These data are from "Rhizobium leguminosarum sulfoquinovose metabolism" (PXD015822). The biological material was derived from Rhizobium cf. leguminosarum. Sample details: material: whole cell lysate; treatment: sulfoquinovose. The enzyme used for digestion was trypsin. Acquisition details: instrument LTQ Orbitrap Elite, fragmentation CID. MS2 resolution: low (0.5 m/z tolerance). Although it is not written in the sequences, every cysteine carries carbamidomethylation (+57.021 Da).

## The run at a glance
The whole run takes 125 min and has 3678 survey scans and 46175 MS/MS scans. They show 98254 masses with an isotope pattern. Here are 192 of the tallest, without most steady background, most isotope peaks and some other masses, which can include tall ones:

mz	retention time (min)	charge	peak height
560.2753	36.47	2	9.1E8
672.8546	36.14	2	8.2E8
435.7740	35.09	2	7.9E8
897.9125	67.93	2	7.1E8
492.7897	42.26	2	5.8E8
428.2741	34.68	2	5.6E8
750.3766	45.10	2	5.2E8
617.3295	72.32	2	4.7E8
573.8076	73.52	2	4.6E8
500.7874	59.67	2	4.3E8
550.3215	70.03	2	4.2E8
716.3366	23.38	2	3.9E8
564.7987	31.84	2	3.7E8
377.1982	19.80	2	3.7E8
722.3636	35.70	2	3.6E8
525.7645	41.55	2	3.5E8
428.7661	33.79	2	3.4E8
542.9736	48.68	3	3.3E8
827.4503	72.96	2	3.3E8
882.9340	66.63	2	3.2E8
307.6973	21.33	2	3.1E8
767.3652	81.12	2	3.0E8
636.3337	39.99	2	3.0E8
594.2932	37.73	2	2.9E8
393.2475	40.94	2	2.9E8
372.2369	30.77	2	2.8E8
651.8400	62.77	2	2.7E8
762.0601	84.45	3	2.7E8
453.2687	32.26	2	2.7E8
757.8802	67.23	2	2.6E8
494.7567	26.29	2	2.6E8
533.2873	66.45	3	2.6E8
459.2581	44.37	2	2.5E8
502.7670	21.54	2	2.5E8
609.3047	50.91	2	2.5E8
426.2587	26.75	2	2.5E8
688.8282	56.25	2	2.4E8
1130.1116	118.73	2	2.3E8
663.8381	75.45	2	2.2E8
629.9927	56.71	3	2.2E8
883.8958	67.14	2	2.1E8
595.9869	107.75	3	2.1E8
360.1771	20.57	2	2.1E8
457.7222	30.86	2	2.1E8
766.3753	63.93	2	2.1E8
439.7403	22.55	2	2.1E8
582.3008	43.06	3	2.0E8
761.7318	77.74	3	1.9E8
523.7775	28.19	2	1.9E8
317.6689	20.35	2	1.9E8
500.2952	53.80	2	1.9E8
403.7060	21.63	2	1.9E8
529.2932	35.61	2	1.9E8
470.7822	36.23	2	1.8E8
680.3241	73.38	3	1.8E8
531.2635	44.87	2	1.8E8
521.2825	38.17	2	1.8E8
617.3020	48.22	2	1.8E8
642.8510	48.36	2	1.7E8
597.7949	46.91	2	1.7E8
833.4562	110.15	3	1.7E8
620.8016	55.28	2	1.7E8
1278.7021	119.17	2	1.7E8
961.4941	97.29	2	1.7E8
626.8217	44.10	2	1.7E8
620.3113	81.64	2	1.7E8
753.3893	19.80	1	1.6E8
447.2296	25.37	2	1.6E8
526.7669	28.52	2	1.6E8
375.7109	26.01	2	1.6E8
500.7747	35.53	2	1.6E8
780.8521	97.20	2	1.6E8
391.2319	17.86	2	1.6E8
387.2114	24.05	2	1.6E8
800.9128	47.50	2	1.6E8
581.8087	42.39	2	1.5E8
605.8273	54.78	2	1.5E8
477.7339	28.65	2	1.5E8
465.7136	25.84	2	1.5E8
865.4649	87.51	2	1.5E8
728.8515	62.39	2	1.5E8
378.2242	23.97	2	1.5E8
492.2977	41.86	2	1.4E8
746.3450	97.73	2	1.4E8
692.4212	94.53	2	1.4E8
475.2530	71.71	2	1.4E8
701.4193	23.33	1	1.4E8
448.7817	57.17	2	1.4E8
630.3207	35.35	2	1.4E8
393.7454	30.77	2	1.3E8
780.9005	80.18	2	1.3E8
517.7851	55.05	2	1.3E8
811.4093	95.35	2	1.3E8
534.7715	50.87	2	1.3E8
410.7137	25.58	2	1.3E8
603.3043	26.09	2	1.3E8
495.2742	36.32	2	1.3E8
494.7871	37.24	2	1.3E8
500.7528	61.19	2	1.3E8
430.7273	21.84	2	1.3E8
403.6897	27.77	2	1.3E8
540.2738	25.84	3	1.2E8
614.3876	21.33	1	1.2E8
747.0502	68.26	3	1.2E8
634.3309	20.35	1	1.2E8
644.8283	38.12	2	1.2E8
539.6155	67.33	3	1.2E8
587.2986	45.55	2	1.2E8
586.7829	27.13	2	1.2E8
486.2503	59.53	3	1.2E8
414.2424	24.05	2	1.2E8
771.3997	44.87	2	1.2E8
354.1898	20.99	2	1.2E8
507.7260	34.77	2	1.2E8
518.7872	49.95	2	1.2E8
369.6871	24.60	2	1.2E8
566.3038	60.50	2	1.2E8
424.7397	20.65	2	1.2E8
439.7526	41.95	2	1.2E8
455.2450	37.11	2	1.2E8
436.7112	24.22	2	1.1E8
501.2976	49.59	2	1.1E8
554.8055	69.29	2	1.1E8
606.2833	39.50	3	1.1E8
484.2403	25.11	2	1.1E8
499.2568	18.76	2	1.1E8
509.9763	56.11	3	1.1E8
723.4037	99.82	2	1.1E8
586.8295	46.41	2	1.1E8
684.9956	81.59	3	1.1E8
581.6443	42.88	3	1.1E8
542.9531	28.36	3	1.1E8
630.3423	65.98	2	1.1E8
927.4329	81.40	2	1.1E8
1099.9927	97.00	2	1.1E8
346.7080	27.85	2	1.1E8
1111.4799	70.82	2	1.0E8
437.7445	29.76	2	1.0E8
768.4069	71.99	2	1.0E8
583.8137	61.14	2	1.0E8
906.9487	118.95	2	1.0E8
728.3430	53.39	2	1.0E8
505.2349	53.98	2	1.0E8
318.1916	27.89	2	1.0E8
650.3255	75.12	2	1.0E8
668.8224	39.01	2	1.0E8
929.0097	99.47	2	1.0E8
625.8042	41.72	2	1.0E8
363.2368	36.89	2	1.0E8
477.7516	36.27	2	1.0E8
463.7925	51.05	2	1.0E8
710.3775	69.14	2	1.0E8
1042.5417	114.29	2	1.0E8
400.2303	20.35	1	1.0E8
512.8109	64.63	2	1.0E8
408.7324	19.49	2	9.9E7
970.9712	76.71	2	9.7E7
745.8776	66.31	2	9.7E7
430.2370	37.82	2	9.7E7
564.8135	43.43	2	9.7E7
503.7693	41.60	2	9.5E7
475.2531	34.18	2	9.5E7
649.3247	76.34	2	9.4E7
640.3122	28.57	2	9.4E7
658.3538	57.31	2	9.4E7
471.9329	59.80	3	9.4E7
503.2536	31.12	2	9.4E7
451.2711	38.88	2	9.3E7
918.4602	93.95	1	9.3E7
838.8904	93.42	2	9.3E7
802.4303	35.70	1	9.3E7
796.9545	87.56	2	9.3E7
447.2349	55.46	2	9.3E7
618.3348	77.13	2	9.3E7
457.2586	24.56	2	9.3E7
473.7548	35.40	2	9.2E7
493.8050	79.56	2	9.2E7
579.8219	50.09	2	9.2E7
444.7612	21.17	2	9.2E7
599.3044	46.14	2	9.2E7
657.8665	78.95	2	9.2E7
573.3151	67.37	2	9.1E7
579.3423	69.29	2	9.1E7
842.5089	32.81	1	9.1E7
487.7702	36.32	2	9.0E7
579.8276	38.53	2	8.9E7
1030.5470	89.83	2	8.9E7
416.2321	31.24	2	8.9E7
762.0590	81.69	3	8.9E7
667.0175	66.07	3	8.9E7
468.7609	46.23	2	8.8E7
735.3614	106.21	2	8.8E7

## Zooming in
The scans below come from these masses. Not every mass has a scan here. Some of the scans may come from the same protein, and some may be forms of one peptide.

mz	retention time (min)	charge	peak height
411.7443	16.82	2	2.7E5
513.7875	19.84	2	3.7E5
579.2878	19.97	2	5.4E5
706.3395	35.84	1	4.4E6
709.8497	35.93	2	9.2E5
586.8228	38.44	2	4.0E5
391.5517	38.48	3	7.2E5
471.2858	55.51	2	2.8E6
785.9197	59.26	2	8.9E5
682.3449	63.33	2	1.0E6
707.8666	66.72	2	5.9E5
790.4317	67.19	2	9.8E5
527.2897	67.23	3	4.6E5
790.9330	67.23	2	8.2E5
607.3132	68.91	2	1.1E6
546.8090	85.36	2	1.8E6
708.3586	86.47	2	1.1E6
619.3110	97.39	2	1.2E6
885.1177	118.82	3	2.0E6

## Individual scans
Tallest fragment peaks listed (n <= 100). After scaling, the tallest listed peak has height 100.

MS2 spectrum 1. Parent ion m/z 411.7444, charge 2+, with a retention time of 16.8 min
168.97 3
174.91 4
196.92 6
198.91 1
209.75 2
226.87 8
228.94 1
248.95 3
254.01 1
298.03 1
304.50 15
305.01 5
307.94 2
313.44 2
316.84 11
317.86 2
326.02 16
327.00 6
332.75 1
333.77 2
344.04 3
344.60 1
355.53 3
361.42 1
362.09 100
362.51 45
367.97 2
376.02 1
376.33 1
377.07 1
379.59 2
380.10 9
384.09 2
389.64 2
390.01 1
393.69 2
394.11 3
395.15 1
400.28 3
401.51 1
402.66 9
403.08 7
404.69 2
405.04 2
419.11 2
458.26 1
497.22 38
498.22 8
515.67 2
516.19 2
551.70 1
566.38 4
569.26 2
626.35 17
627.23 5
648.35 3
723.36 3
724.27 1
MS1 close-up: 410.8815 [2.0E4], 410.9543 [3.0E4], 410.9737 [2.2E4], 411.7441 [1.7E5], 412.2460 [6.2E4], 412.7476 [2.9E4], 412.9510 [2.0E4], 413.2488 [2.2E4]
Sequence: VPEPPKR
Match probability: 95%
Interpreted peaks:
362.09,y6++
497.22,y4
626.35,y5
326.02,b3
402.66,precursor-H2O++
498.22,y4 isotope
196.92,b2
627.23,y5 isotope
174.91,y1
723.36,y6
648.35,b6
168.97,a2
400.28,y3
724.27,y6 isotope

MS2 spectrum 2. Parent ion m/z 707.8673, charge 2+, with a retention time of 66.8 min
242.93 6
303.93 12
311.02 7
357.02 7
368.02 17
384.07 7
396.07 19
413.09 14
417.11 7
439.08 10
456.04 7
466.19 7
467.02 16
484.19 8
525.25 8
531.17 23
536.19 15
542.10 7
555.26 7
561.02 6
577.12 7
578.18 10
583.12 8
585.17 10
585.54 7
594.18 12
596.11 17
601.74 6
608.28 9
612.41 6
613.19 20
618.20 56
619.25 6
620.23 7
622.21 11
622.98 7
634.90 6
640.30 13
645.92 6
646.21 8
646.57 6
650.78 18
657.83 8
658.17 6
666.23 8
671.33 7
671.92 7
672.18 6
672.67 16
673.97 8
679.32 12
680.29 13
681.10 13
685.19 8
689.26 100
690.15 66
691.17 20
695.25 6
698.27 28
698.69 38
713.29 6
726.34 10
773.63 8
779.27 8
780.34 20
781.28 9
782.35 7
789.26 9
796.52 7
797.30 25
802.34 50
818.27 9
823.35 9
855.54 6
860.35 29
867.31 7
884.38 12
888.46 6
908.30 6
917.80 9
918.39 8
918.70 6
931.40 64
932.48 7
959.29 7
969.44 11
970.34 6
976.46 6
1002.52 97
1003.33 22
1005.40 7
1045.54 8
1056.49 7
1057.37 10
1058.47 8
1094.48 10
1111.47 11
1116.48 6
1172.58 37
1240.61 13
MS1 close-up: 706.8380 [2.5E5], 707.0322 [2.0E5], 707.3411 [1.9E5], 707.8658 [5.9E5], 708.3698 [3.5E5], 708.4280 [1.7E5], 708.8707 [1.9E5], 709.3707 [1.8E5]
Sequence: NGAGLAEIASNLER
Match probability: 99%
Interpreted peaks:
689.26,y6
1002.52,y9
931.40,y8
618.20,y5
802.34,y7
698.69,precursor-H2O++
1172.58,y11
797.30,b9
531.17,y4
1003.33,y9 isotope
613.19,b7
780.34,b9-NH3
396.07,b5-NH3
650.78,y13++
596.11,b7-NH3
413.09,b5
1240.61,b13
884.38,b10
303.93,y2
1111.47,b12
622.21,y12++
726.34,b8
585.17,a7
1094.48,b12-NH3
781.28,b9-NH3 isotope
484.19,b6
779.27,b9-H2O
932.48,y8 isotope
867.31,b10-NH3
417.11,y3
671.33,y6-H2O
242.93,b3
619.25,y5 isotope

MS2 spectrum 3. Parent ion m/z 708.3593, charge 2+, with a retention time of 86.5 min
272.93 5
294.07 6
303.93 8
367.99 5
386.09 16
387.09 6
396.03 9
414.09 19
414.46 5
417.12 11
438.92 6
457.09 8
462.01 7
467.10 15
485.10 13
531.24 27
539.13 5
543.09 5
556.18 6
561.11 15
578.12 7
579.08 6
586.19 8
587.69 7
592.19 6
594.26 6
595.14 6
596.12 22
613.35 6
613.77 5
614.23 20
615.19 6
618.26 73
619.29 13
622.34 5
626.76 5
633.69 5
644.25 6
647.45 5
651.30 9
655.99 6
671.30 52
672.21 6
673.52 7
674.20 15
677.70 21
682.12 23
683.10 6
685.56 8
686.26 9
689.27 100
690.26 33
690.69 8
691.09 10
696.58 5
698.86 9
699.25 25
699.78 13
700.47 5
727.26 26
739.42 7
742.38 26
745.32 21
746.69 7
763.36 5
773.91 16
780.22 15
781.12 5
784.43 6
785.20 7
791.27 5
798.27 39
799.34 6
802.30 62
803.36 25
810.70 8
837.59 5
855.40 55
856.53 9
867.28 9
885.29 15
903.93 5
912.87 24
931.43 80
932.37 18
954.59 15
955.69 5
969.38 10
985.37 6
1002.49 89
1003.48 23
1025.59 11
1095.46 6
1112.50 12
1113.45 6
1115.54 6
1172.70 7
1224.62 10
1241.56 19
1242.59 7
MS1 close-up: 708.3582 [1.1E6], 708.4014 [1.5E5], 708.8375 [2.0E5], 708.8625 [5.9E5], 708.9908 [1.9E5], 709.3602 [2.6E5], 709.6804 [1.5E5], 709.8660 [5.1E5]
Against scan 2, this peptide measures about 0.98 Da heavier. Recurring here: scan 2's y4, y5, y6, y7, y8, y9, y11 and y12++.
Sequence: N(deam)GAGLAEIASNLER
Match probability: 98%
Interpreted peaks:
689.27,y6
1002.49,y9
931.43,y8
618.26,y5
802.30,y7
671.30,y6-H2O
798.27,b9
690.26,y6 isotope
531.24,y4
727.26,b8
803.36,y7 isotope
699.25,precursor-H2O++
1003.48,y9 isotope
596.12,b7-H2O
614.23,b7
414.09,b5
1241.56,b13
932.37,y8 isotope
386.09,a5
467.10,b6-H2O
885.29,b10
619.29,y5 isotope
485.10,b6
1112.50,b12
417.12,y3
867.28,b10-H2O
396.03,b5-H2O
586.19,a7
1242.59,b13 isotope
1172.70,y11
1115.54,y10
1113.45,b12 isotope
985.37,y9-NH3
615.19,b7 isotope
1095.46,b12-NH3
799.34,b9 isotope
784.43,y7-H2O
622.34,y12++

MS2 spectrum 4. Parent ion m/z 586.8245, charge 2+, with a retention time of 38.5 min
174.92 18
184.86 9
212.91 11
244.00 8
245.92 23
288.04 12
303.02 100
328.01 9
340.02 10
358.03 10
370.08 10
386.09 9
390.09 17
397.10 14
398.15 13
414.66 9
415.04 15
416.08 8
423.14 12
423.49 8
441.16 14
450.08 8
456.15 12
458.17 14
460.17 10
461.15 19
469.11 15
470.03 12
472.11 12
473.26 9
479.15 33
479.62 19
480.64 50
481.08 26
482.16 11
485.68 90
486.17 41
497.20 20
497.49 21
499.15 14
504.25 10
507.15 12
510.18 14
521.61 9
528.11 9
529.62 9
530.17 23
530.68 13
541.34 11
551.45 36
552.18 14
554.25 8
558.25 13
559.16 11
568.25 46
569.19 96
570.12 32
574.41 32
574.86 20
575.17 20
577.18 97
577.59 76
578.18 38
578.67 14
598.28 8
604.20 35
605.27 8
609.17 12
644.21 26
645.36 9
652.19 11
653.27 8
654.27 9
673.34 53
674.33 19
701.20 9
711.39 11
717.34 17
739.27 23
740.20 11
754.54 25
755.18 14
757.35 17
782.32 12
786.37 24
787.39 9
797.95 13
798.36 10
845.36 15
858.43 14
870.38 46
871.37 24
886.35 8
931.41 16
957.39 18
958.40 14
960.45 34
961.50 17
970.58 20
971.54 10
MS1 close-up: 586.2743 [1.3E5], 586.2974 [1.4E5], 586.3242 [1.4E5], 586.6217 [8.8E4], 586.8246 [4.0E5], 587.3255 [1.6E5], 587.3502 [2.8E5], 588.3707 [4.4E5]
Sequence: IVDQIWDKR
Match probability: 50%
Could also be: LVDQIWDKR (confidence 50%)
These differ only by I and L, which have the same mass.
Interpreted peaks, taking the likeliest candidate:
303.02,y2
569.19,b5
577.59,precursor-H2O++
480.64,y7++
870.38,b7
604.20,y4
960.45,y7
570.12,b5 isotope
871.37,b7 isotope
174.92,y1
961.50,y7 isotope
717.34,y5
845.36,y6
552.18,b5-NH3
755.18,b6
456.15,b4
212.91,b2
328.01,b3
605.27,y4 isotope
423.49,y6++

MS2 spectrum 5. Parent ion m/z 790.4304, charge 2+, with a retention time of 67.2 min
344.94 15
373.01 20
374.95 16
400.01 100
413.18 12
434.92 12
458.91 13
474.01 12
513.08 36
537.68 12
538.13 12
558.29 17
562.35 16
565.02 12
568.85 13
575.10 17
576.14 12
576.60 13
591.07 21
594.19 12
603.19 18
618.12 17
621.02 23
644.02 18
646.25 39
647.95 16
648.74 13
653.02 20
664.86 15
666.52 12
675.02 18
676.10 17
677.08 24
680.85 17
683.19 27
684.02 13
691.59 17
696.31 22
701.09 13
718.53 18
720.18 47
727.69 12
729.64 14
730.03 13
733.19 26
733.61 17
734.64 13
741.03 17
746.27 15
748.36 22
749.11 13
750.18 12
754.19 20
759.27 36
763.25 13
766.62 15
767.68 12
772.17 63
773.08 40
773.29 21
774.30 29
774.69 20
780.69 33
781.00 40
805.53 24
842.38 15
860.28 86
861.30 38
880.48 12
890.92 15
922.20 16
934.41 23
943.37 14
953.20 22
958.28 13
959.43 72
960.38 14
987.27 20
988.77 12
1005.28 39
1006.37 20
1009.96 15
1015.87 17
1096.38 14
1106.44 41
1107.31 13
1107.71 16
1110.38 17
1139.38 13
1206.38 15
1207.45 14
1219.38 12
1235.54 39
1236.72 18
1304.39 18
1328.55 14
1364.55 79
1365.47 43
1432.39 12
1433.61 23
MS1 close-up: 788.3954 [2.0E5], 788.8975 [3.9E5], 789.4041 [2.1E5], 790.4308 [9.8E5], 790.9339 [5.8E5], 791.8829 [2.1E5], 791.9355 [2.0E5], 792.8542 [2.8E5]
Sequence: SKEEFVTLASIVEK
Match probability: 99%
Interpreted peaks:
860.28,y8
1364.55,y12
959.43,y9
720.18,b6
1365.47,y12 isotope
1106.44,y10
781.00,precursor-H2O++
1235.54,y11
1005.28,b9
646.25,y6
861.30,y8 isotope
759.27,y7
621.02,b5
934.41,b8
1433.61,b13
1006.37,b9 isotope
1236.72,y11 isotope
603.19,b5-H2O or b11++
575.10,y5
374.95,y3
344.94,b3
842.38,y8-H2O
960.38,y9 isotope
1107.31,y10 isotope
474.01,b4

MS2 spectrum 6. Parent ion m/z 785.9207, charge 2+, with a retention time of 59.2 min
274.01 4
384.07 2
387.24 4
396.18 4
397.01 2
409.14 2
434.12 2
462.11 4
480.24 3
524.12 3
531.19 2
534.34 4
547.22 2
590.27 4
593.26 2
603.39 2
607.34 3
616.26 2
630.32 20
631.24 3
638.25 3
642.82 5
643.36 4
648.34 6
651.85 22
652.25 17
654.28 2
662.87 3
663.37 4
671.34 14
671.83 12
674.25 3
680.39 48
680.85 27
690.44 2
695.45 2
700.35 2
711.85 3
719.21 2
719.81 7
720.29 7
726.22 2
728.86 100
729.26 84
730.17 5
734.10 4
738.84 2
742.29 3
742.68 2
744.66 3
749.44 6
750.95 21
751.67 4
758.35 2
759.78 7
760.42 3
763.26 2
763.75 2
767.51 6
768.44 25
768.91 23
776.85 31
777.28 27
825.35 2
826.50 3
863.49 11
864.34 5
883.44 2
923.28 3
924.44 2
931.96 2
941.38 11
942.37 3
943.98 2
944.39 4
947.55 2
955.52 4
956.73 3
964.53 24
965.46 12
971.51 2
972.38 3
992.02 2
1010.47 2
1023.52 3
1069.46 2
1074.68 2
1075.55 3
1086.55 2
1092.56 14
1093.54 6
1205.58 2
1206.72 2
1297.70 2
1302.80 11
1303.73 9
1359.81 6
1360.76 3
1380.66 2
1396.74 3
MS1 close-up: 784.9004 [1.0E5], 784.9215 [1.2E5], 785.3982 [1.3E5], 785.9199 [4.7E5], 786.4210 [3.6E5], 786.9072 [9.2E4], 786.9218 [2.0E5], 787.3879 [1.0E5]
Sequence: NPGPLQTNTNFIVR
Match probability: 99%
Interpreted peaks:
728.86,y13++
680.39,y12++
776.85,precursor-H2O++
964.53,y8
651.85,y11++
630.32,y5-H2O
671.34,y12-H2O++
1092.56,y9
965.46,y8 isotope
1302.80,y11
863.49,y7
1303.73,y11 isotope
749.44,y6
648.34,y5
1093.54,y9 isotope
1359.81,y12
864.34,y7 isotope
534.34,y4
590.27,b6-NH3
387.24,y3
631.24,y5-H2O isotope
607.34,b6
1075.55,y9-NH3
1360.76,y12 isotope
1396.74,b13
1205.58,y10
690.44,b7-H2O
603.39,y10++
1206.72,y10 isotope
1297.70,b12

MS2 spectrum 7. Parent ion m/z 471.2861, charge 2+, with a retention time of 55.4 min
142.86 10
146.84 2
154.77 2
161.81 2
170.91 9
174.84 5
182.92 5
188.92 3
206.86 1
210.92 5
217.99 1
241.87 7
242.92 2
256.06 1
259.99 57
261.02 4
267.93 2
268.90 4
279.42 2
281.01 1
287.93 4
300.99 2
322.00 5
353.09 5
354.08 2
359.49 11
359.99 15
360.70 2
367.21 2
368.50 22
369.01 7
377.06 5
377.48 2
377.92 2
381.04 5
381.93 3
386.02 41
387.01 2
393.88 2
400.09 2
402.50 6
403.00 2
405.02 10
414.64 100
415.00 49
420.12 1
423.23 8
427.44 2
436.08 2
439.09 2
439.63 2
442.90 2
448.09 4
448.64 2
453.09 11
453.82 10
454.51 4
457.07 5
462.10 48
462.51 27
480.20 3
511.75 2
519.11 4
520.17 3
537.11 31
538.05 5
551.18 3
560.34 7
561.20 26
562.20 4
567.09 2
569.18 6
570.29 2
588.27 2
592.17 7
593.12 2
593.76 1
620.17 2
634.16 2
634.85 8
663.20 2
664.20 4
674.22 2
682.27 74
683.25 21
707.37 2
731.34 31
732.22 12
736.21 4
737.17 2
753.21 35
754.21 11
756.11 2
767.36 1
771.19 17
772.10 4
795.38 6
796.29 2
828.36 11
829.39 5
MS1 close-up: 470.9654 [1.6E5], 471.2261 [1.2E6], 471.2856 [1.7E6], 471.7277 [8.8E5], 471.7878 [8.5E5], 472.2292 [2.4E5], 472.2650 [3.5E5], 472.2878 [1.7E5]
Sequence: LPGLVSDLK
Match probability: 99%
Interpreted peaks:
414.64,y8++
682.27,b7
259.99,y2
462.10,y4
731.34,y7
462.51,precursor-H2O++
561.20,y5
683.25,b7 isotope
732.22,y7 isotope
828.36,y8
795.38,b8
829.39,y8 isotope
664.20,b7-H2O
562.20,y5 isotope
480.20,b5
674.22,y6
796.29,b8 isotope

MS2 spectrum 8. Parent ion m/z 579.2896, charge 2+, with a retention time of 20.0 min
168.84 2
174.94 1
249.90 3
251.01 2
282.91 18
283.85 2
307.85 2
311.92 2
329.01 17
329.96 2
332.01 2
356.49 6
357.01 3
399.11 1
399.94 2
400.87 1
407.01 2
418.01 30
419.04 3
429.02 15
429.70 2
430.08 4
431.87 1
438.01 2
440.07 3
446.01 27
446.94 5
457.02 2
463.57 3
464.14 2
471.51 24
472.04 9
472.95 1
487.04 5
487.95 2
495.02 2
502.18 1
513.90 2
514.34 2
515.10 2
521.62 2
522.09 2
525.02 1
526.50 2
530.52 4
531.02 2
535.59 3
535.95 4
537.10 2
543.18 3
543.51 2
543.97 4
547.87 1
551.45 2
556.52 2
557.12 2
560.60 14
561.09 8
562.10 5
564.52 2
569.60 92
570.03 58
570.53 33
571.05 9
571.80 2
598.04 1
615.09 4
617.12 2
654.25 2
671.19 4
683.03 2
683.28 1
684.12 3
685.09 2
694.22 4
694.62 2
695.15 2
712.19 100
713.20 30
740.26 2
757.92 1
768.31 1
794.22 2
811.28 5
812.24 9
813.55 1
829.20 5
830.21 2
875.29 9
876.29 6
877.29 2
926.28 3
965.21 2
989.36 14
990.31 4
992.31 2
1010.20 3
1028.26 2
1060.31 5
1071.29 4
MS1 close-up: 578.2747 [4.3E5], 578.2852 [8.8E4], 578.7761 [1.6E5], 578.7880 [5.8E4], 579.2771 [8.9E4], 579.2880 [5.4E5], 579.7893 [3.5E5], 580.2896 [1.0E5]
Sequence: PANYPQGTPGR
Match probability: 99%
Interpreted peaks:
712.19,y7
570.03,precursor-H2O++
713.20,y7 isotope
418.01,a4
446.01,b4
282.91,b3
329.01,y3
429.02,b4-NH3
989.36,y9
875.29,y8
812.24,b8-NH3
876.29,y8 isotope
356.49,y7++
829.20,b8
446.94,b4 isotope
487.04,y5
1060.31,y10
811.28,b8-H2O
694.22,y7-H2O
671.19,b6
990.31,y9 isotope
430.08,y4
615.09,y6
543.18,b5
926.28,b9
515.10,a5
438.01,y8++
830.21,b8 isotope
168.84,b2
487.95,y5 isotope

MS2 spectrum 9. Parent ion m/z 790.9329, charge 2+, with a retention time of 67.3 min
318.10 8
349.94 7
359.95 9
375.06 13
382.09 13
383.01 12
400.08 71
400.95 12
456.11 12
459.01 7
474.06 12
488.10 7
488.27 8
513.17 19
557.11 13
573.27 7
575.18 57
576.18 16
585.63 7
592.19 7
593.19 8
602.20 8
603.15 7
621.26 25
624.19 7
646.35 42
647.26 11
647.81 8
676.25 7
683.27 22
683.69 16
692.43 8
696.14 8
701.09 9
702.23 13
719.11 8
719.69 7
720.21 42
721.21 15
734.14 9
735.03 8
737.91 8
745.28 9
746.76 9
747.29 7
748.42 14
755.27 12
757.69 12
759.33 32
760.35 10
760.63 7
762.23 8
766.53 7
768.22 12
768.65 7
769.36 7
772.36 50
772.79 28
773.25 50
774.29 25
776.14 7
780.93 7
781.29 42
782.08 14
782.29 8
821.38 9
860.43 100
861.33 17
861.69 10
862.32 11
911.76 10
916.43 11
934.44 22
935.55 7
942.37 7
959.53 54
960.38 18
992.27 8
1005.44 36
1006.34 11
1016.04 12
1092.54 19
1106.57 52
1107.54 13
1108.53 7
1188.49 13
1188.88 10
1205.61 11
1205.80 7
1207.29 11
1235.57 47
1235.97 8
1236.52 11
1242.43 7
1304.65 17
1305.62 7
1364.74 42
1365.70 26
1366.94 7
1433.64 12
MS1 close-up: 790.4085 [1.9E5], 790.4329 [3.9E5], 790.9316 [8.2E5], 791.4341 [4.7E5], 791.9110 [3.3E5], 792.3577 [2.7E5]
Sequence: SKEEFVTLASIVEK selected as M+1
Match probability: 99%
Interpreted peaks:
860.43,y8
575.18,y5
959.53,y9
1106.57,y10
1235.57,y11
720.21,b6
781.29,precursor-H2O++
1364.74,y12
646.35,y6
1005.44,b9
759.33,y7
1365.70,y12 isotope
621.26,b5
934.44,b8
1092.54,b10
960.38,y9 isotope
1304.65,b12
861.33,y8 isotope
576.18,y5 isotope
721.21,b6 isotope
702.23,b6-H2O
375.06,y3
1107.54,y10 isotope
1188.49,b11-NH3
1433.64,b13
456.11,b4-H2O
474.06,b4
647.26,y6 isotope
916.43,b8-H2O
1006.34,b9 isotope
1205.61,b11
760.35,y7 isotope
821.38,b7
593.19,a5
488.27,y4
737.91,y13-H2O++
1305.62,b12 isotope
935.55,b8 isotope

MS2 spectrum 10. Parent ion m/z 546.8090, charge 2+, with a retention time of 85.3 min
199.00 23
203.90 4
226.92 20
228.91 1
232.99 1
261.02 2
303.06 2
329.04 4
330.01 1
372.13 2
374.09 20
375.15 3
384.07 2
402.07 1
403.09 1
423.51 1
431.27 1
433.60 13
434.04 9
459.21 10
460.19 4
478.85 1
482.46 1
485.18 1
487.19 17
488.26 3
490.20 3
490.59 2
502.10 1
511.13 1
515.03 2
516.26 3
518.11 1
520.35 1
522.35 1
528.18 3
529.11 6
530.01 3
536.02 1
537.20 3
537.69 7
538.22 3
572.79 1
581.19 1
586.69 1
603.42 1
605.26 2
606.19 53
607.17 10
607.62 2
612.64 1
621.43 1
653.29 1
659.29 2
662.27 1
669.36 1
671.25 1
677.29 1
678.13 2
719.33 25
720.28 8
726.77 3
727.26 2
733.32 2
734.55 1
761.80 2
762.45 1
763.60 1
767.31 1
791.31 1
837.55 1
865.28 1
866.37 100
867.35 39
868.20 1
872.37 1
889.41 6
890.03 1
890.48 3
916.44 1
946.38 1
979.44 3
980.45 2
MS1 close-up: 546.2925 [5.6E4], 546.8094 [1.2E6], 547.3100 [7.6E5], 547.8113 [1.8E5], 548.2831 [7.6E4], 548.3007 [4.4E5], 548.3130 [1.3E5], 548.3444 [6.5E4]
Sequence: LLFLGDMVGK
Match probability: 99%
Interpreted peaks:
866.37,y8
606.19,y6
867.35,y8 isotope
719.33,y7
199.00,a2
226.92,b2
374.09,b3
487.19,b4
433.60,y8++
607.17,y6 isotope
459.21,a4
434.04,y4
720.28,y7 isotope
537.69,precursor-H2O++
889.41,b8
203.90,y2
375.15,b3 isotope
488.26,b4 isotope
490.20,y9++
979.44,y9
516.26,a5
303.06,y3

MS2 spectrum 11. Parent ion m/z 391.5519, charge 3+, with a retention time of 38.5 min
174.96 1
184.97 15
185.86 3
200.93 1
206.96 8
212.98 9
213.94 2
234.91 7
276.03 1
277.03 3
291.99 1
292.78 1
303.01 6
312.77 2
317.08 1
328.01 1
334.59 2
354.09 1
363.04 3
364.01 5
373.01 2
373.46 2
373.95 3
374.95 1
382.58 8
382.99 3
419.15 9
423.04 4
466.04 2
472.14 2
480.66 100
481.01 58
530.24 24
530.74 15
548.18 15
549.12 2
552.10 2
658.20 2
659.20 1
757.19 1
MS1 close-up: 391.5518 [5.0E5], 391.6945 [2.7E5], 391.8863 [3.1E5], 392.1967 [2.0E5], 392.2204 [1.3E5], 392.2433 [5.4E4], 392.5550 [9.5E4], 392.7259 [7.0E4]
Sequence: IVDQIWDKR
Match probability: 50%
Could also be: LVDQIWDKR (confidence 50%)
These differ only by I and L, which have the same mass.
Interpreted peaks, taking the likeliest candidate:
480.66,y7++
530.24,y8++
184.97,a2
212.98,b2

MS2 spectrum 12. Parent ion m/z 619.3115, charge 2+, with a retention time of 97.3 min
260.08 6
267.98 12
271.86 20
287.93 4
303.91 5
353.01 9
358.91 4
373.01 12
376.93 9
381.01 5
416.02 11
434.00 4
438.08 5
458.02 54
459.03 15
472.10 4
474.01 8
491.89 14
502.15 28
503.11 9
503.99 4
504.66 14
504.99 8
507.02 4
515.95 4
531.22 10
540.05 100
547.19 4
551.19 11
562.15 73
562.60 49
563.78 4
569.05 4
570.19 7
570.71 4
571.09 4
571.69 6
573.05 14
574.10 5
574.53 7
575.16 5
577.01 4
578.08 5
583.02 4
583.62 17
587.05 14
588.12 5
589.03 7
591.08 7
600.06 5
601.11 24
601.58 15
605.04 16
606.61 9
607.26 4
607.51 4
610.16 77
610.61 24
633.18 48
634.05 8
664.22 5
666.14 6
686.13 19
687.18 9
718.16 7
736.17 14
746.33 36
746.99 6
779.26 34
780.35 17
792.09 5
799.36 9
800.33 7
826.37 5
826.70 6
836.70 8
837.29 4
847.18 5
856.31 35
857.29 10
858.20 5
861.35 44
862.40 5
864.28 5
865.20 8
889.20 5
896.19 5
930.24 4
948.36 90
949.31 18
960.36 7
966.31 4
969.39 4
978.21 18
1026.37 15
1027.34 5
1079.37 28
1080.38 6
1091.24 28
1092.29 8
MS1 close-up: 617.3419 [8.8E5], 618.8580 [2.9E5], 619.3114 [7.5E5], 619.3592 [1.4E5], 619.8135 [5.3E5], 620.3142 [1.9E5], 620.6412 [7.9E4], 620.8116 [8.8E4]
Sequence: ASMSDIMELLK
Match probability: 99%
Interpreted peaks:
540.05,y9++
948.36,y8
610.16,precursor-H2O++
633.18,y5
861.35,y7
746.33,y6
502.15,y4
1091.24,b10
1079.37,y9
271.86,b3-H2O
949.31,y8 isotope
978.21,b9
583.62,y10++
605.04,b6
587.05,b6-H2O
736.17,b7
491.89,b5
373.01,y3
376.93,b4
503.11,y4 isotope
865.20,b8
1092.29,b10 isotope
474.01,b5-H2O
634.05,y5 isotope
718.16,b7-H2O
260.08,y2
1080.38,y9 isotope
588.12,b6-H2O isotope
847.18,b8-H2O
862.40,y7 isotope
358.91,b4-H2O
930.24,y8-H2O

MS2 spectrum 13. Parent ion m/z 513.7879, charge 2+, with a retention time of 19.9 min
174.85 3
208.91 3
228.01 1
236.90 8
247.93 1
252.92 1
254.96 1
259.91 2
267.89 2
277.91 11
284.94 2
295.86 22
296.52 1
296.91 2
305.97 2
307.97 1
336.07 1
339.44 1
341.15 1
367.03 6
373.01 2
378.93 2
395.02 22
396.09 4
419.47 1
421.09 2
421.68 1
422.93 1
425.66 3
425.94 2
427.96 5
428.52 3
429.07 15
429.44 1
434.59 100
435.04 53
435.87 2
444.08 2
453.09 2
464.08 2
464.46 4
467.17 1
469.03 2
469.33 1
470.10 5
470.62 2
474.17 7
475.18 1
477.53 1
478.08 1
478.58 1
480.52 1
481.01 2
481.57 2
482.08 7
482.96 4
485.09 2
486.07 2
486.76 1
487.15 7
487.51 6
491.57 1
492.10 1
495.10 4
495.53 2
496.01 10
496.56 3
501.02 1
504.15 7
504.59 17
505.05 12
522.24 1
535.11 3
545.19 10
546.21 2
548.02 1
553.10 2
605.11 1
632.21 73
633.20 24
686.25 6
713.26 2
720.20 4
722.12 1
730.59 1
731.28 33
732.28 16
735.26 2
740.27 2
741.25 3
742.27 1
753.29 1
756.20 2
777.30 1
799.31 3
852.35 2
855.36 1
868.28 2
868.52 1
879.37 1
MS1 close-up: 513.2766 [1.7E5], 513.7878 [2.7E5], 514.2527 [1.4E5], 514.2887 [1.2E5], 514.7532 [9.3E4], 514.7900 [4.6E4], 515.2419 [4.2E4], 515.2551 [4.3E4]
Sequence: SAHVSATVVR
Match probability: 99%
Interpreted peaks:
434.59,y8++
632.21,y6
731.28,y7
633.20,y6 isotope
295.86,b3
395.02,b4
504.59,precursor-H2O++
732.28,y7 isotope
277.91,b3-H2O
545.19,y5
482.08,b5
474.17,y4
367.03,a4
470.10,y9++
396.09,b4 isotope
174.85,y1
535.11,b6-H2O
553.10,b6
464.08,b5-H2O
852.35,b9
546.21,y5 isotope
475.18,y4 isotope

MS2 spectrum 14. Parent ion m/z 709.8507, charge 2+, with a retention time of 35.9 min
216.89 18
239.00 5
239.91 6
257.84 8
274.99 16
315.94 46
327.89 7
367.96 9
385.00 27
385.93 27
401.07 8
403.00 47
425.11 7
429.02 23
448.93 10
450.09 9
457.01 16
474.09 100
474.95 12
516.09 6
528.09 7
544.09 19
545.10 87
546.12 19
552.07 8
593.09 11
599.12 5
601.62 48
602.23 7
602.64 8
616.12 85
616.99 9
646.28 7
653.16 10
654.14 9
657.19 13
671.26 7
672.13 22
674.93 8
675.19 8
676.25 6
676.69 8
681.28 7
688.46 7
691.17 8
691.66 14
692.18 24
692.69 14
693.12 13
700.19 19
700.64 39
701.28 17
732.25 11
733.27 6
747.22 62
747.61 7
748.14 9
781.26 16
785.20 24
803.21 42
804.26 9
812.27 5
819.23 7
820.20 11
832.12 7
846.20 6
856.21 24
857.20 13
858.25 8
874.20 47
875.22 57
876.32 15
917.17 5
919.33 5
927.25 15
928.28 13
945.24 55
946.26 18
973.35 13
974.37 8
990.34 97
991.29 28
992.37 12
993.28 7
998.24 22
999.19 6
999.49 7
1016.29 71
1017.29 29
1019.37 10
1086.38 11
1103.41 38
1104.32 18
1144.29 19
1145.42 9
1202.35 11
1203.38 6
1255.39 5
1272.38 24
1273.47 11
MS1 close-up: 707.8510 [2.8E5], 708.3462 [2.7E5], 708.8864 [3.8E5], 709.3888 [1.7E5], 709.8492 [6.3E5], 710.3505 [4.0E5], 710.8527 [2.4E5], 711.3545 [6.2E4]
Sequence: SEVIDQMAAAQQK
Match probability: 99%
Interpreted peaks:
474.09,y4
990.34,y9
545.10,y5
616.12,y6
1016.29,b10
747.22,y7
875.22,y8
945.24,b9
601.62,y11++
874.20,b8
403.00,y3
315.94,b3
803.21,b7
700.64,precursor-H2O++
1103.41,y10
1017.29,b10 isotope
991.29,y9 isotope
385.00,y3-H2O
785.20,b7-H2O
856.21,b8-H2O
1272.38,b12
429.02,b4
672.13,b6
998.24,b10-H2O
546.12,y5 isotope
1144.29,b11
544.09,b5
216.89,b2
946.26,b9 isotope
1104.32,y10 isotope
274.99,y2
457.01,y4-NH3
927.25,b9-H2O
876.32,y8 isotope
474.95,y4 isotope
1273.47,b12 isotope
1202.35,y11
1086.38,y10-NH3
1145.42,b11 isotope
804.26,b7 isotope
616.99,y6 isotope
401.07,a4
552.07,y10++
528.09,y5-NH3
1203.38,y11 isotope
846.20,a8
516.09,a5
917.17,a9
599.12,y6-NH3
1255.39,b12-NH3

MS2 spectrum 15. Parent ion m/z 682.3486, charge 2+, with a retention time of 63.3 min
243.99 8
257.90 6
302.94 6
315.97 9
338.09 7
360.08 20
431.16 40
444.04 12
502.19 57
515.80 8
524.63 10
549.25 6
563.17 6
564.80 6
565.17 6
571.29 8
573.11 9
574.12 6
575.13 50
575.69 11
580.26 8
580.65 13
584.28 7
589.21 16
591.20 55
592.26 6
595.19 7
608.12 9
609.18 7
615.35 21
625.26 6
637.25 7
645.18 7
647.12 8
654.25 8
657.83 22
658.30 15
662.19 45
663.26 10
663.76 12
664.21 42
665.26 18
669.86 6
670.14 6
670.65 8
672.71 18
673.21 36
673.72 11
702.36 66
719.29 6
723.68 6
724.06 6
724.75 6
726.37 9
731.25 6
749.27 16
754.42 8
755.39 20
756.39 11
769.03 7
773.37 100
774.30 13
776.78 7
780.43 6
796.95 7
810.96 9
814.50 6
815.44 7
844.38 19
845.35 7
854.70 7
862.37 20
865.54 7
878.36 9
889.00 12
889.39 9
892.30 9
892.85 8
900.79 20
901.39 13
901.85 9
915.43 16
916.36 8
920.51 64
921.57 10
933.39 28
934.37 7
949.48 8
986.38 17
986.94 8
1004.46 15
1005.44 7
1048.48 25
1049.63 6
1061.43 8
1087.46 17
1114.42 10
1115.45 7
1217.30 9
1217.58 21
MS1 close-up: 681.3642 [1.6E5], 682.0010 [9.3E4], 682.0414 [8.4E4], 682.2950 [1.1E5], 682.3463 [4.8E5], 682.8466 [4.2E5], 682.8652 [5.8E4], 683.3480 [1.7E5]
Sequence: DAEQFASLAAGGVK
Match probability: 99%
Interpreted peaks:
773.37,y9
702.36,y8
920.51,y10
502.19,y6
591.20,b5
662.19,b6
431.16,y5
673.21,precursor-H2O++
933.39,b9
1048.48,y11
1217.58,b13
615.35,y7
862.37,b8
360.08,y4
755.39,y9-H2O
844.38,b8-H2O
986.38,b10-H2O
749.27,b7
915.43,b9-H2O
1004.46,b10
774.30,y9 isotope
444.04,b4
921.57,y10 isotope
663.26,b6 isotope
315.97,b3
573.11,b5-H2O
1061.43,b11
934.37,b9 isotope
1005.44,b10 isotope
645.18,b6-NH3
731.25,b7-H2O
1049.63,y11 isotope
563.17,a5
592.26,b5 isotope

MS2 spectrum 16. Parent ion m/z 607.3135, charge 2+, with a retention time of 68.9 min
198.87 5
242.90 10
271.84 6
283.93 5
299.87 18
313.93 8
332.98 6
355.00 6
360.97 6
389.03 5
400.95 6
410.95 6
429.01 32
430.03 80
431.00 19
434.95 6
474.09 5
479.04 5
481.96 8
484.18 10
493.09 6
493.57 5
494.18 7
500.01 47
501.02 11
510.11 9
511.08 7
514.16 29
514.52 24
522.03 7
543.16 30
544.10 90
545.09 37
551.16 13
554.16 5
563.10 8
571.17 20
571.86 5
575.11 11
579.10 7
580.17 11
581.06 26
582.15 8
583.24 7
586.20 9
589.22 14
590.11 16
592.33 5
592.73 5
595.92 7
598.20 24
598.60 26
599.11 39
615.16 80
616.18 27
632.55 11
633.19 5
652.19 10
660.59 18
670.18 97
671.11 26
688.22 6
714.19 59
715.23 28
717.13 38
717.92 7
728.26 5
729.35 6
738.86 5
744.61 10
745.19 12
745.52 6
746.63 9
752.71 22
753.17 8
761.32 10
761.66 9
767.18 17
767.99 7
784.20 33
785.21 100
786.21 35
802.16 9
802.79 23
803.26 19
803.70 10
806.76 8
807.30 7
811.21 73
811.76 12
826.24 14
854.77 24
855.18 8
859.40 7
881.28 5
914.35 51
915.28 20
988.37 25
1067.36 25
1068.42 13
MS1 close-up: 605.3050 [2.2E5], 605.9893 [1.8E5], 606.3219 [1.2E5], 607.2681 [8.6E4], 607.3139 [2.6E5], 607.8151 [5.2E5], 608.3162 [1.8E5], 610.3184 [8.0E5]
Sequence: DALEAVANPWK
Match probability: 99%
Interpreted peaks:
785.21,y7
670.18,b7
544.10,y4
430.03,y3
615.16,y5
714.19,y6
914.35,y8
500.01,b5
599.11,b6
545.09,y4 isotope
786.21,y7 isotope
784.20,b8
429.01,b4
514.16,y9++
715.23,y6 isotope
616.18,y5 isotope
671.11,b7 isotope
581.06,b6-H2O
1067.36,b10
598.20,precursor-H2O++
915.28,y8 isotope
571.17,a6
431.00,y3 isotope
299.87,b3
767.18,b8-NH3
1068.42,b10 isotope
501.02,b5 isotope
652.19,b7-H2O
582.15,b6-H2O isotope
481.96,b5-H2O
767.99,b8-NH3 isotope
410.95,b4-H2O
332.98,y2
400.95,a4
881.28,b9

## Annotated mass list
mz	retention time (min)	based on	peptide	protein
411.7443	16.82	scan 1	VPEPPKR	mltG
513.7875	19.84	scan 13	SAHVSATVVR	Methyl-accepting chemotaxis protein (A0A7M3DVV2)
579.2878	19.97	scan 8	PANYPQGTPGR	Metallophosphoesterase (A0A179BT92)
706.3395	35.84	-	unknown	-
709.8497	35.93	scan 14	SEVIDQMAAAQQK	mltG
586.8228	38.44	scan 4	IVDQIWDKR (I or L uncertain)	mltG
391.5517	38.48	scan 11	IVDQIWDKR (I or L uncertain)	mltG
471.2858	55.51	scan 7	LPGLVSDLK	Metallophosphoesterase (A0A179BT92)
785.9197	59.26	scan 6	NPGPLQTNTNFIVR	mltG
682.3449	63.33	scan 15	DAEQFASLAAGGVK	Methyl-accepting chemotaxis protein (A0A7M3DVV2)
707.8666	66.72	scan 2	NGAGLAEIASNLER	mltG
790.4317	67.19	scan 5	SKEEFVTLASIVEK	mltG
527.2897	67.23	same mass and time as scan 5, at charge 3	SKEEFVTLASIVEK	mltG
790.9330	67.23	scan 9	SKEEFVTLASIVEK selected as M+1	mltG
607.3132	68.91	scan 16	DALEAVANPWK	mltG
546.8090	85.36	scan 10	LLFLGDMVGK	Metallophosphoesterase (A0A179BT92)
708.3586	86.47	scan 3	N(deam)GAGLAEIASNLER	mltG
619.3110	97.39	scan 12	ASMSDIMELLK	mltG
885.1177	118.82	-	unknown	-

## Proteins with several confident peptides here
- Scans 1, 2, 3, 4, 5, 6, 9, 11, 12, 14 and 16: 8 peptides of Endolytic murein transglycosylase (mltG, A0A7Y2R2C6, Rhizobium laguerreae). These scans cover residues 32-38, 77-104, 139-149, 207-228, 236-249 and 326-336 of its 405 residues.
- Scans 7, 8 and 10: 3 peptides of Metallophosphoesterase (A4U53_21955, A0A179BT92, Rhizobium leguminosarum). These scans cover residues 3-12, 22-30 and 88-98 of its 274 residues.
- Scans 13 and 15: 2 peptides of Methyl-accepting chemotaxis protein (ELH90_14300, A0A7M3DVV2, Rhizobium leguminosarum). These scans cover residues 52-65 and 399-408 of its 625 residues.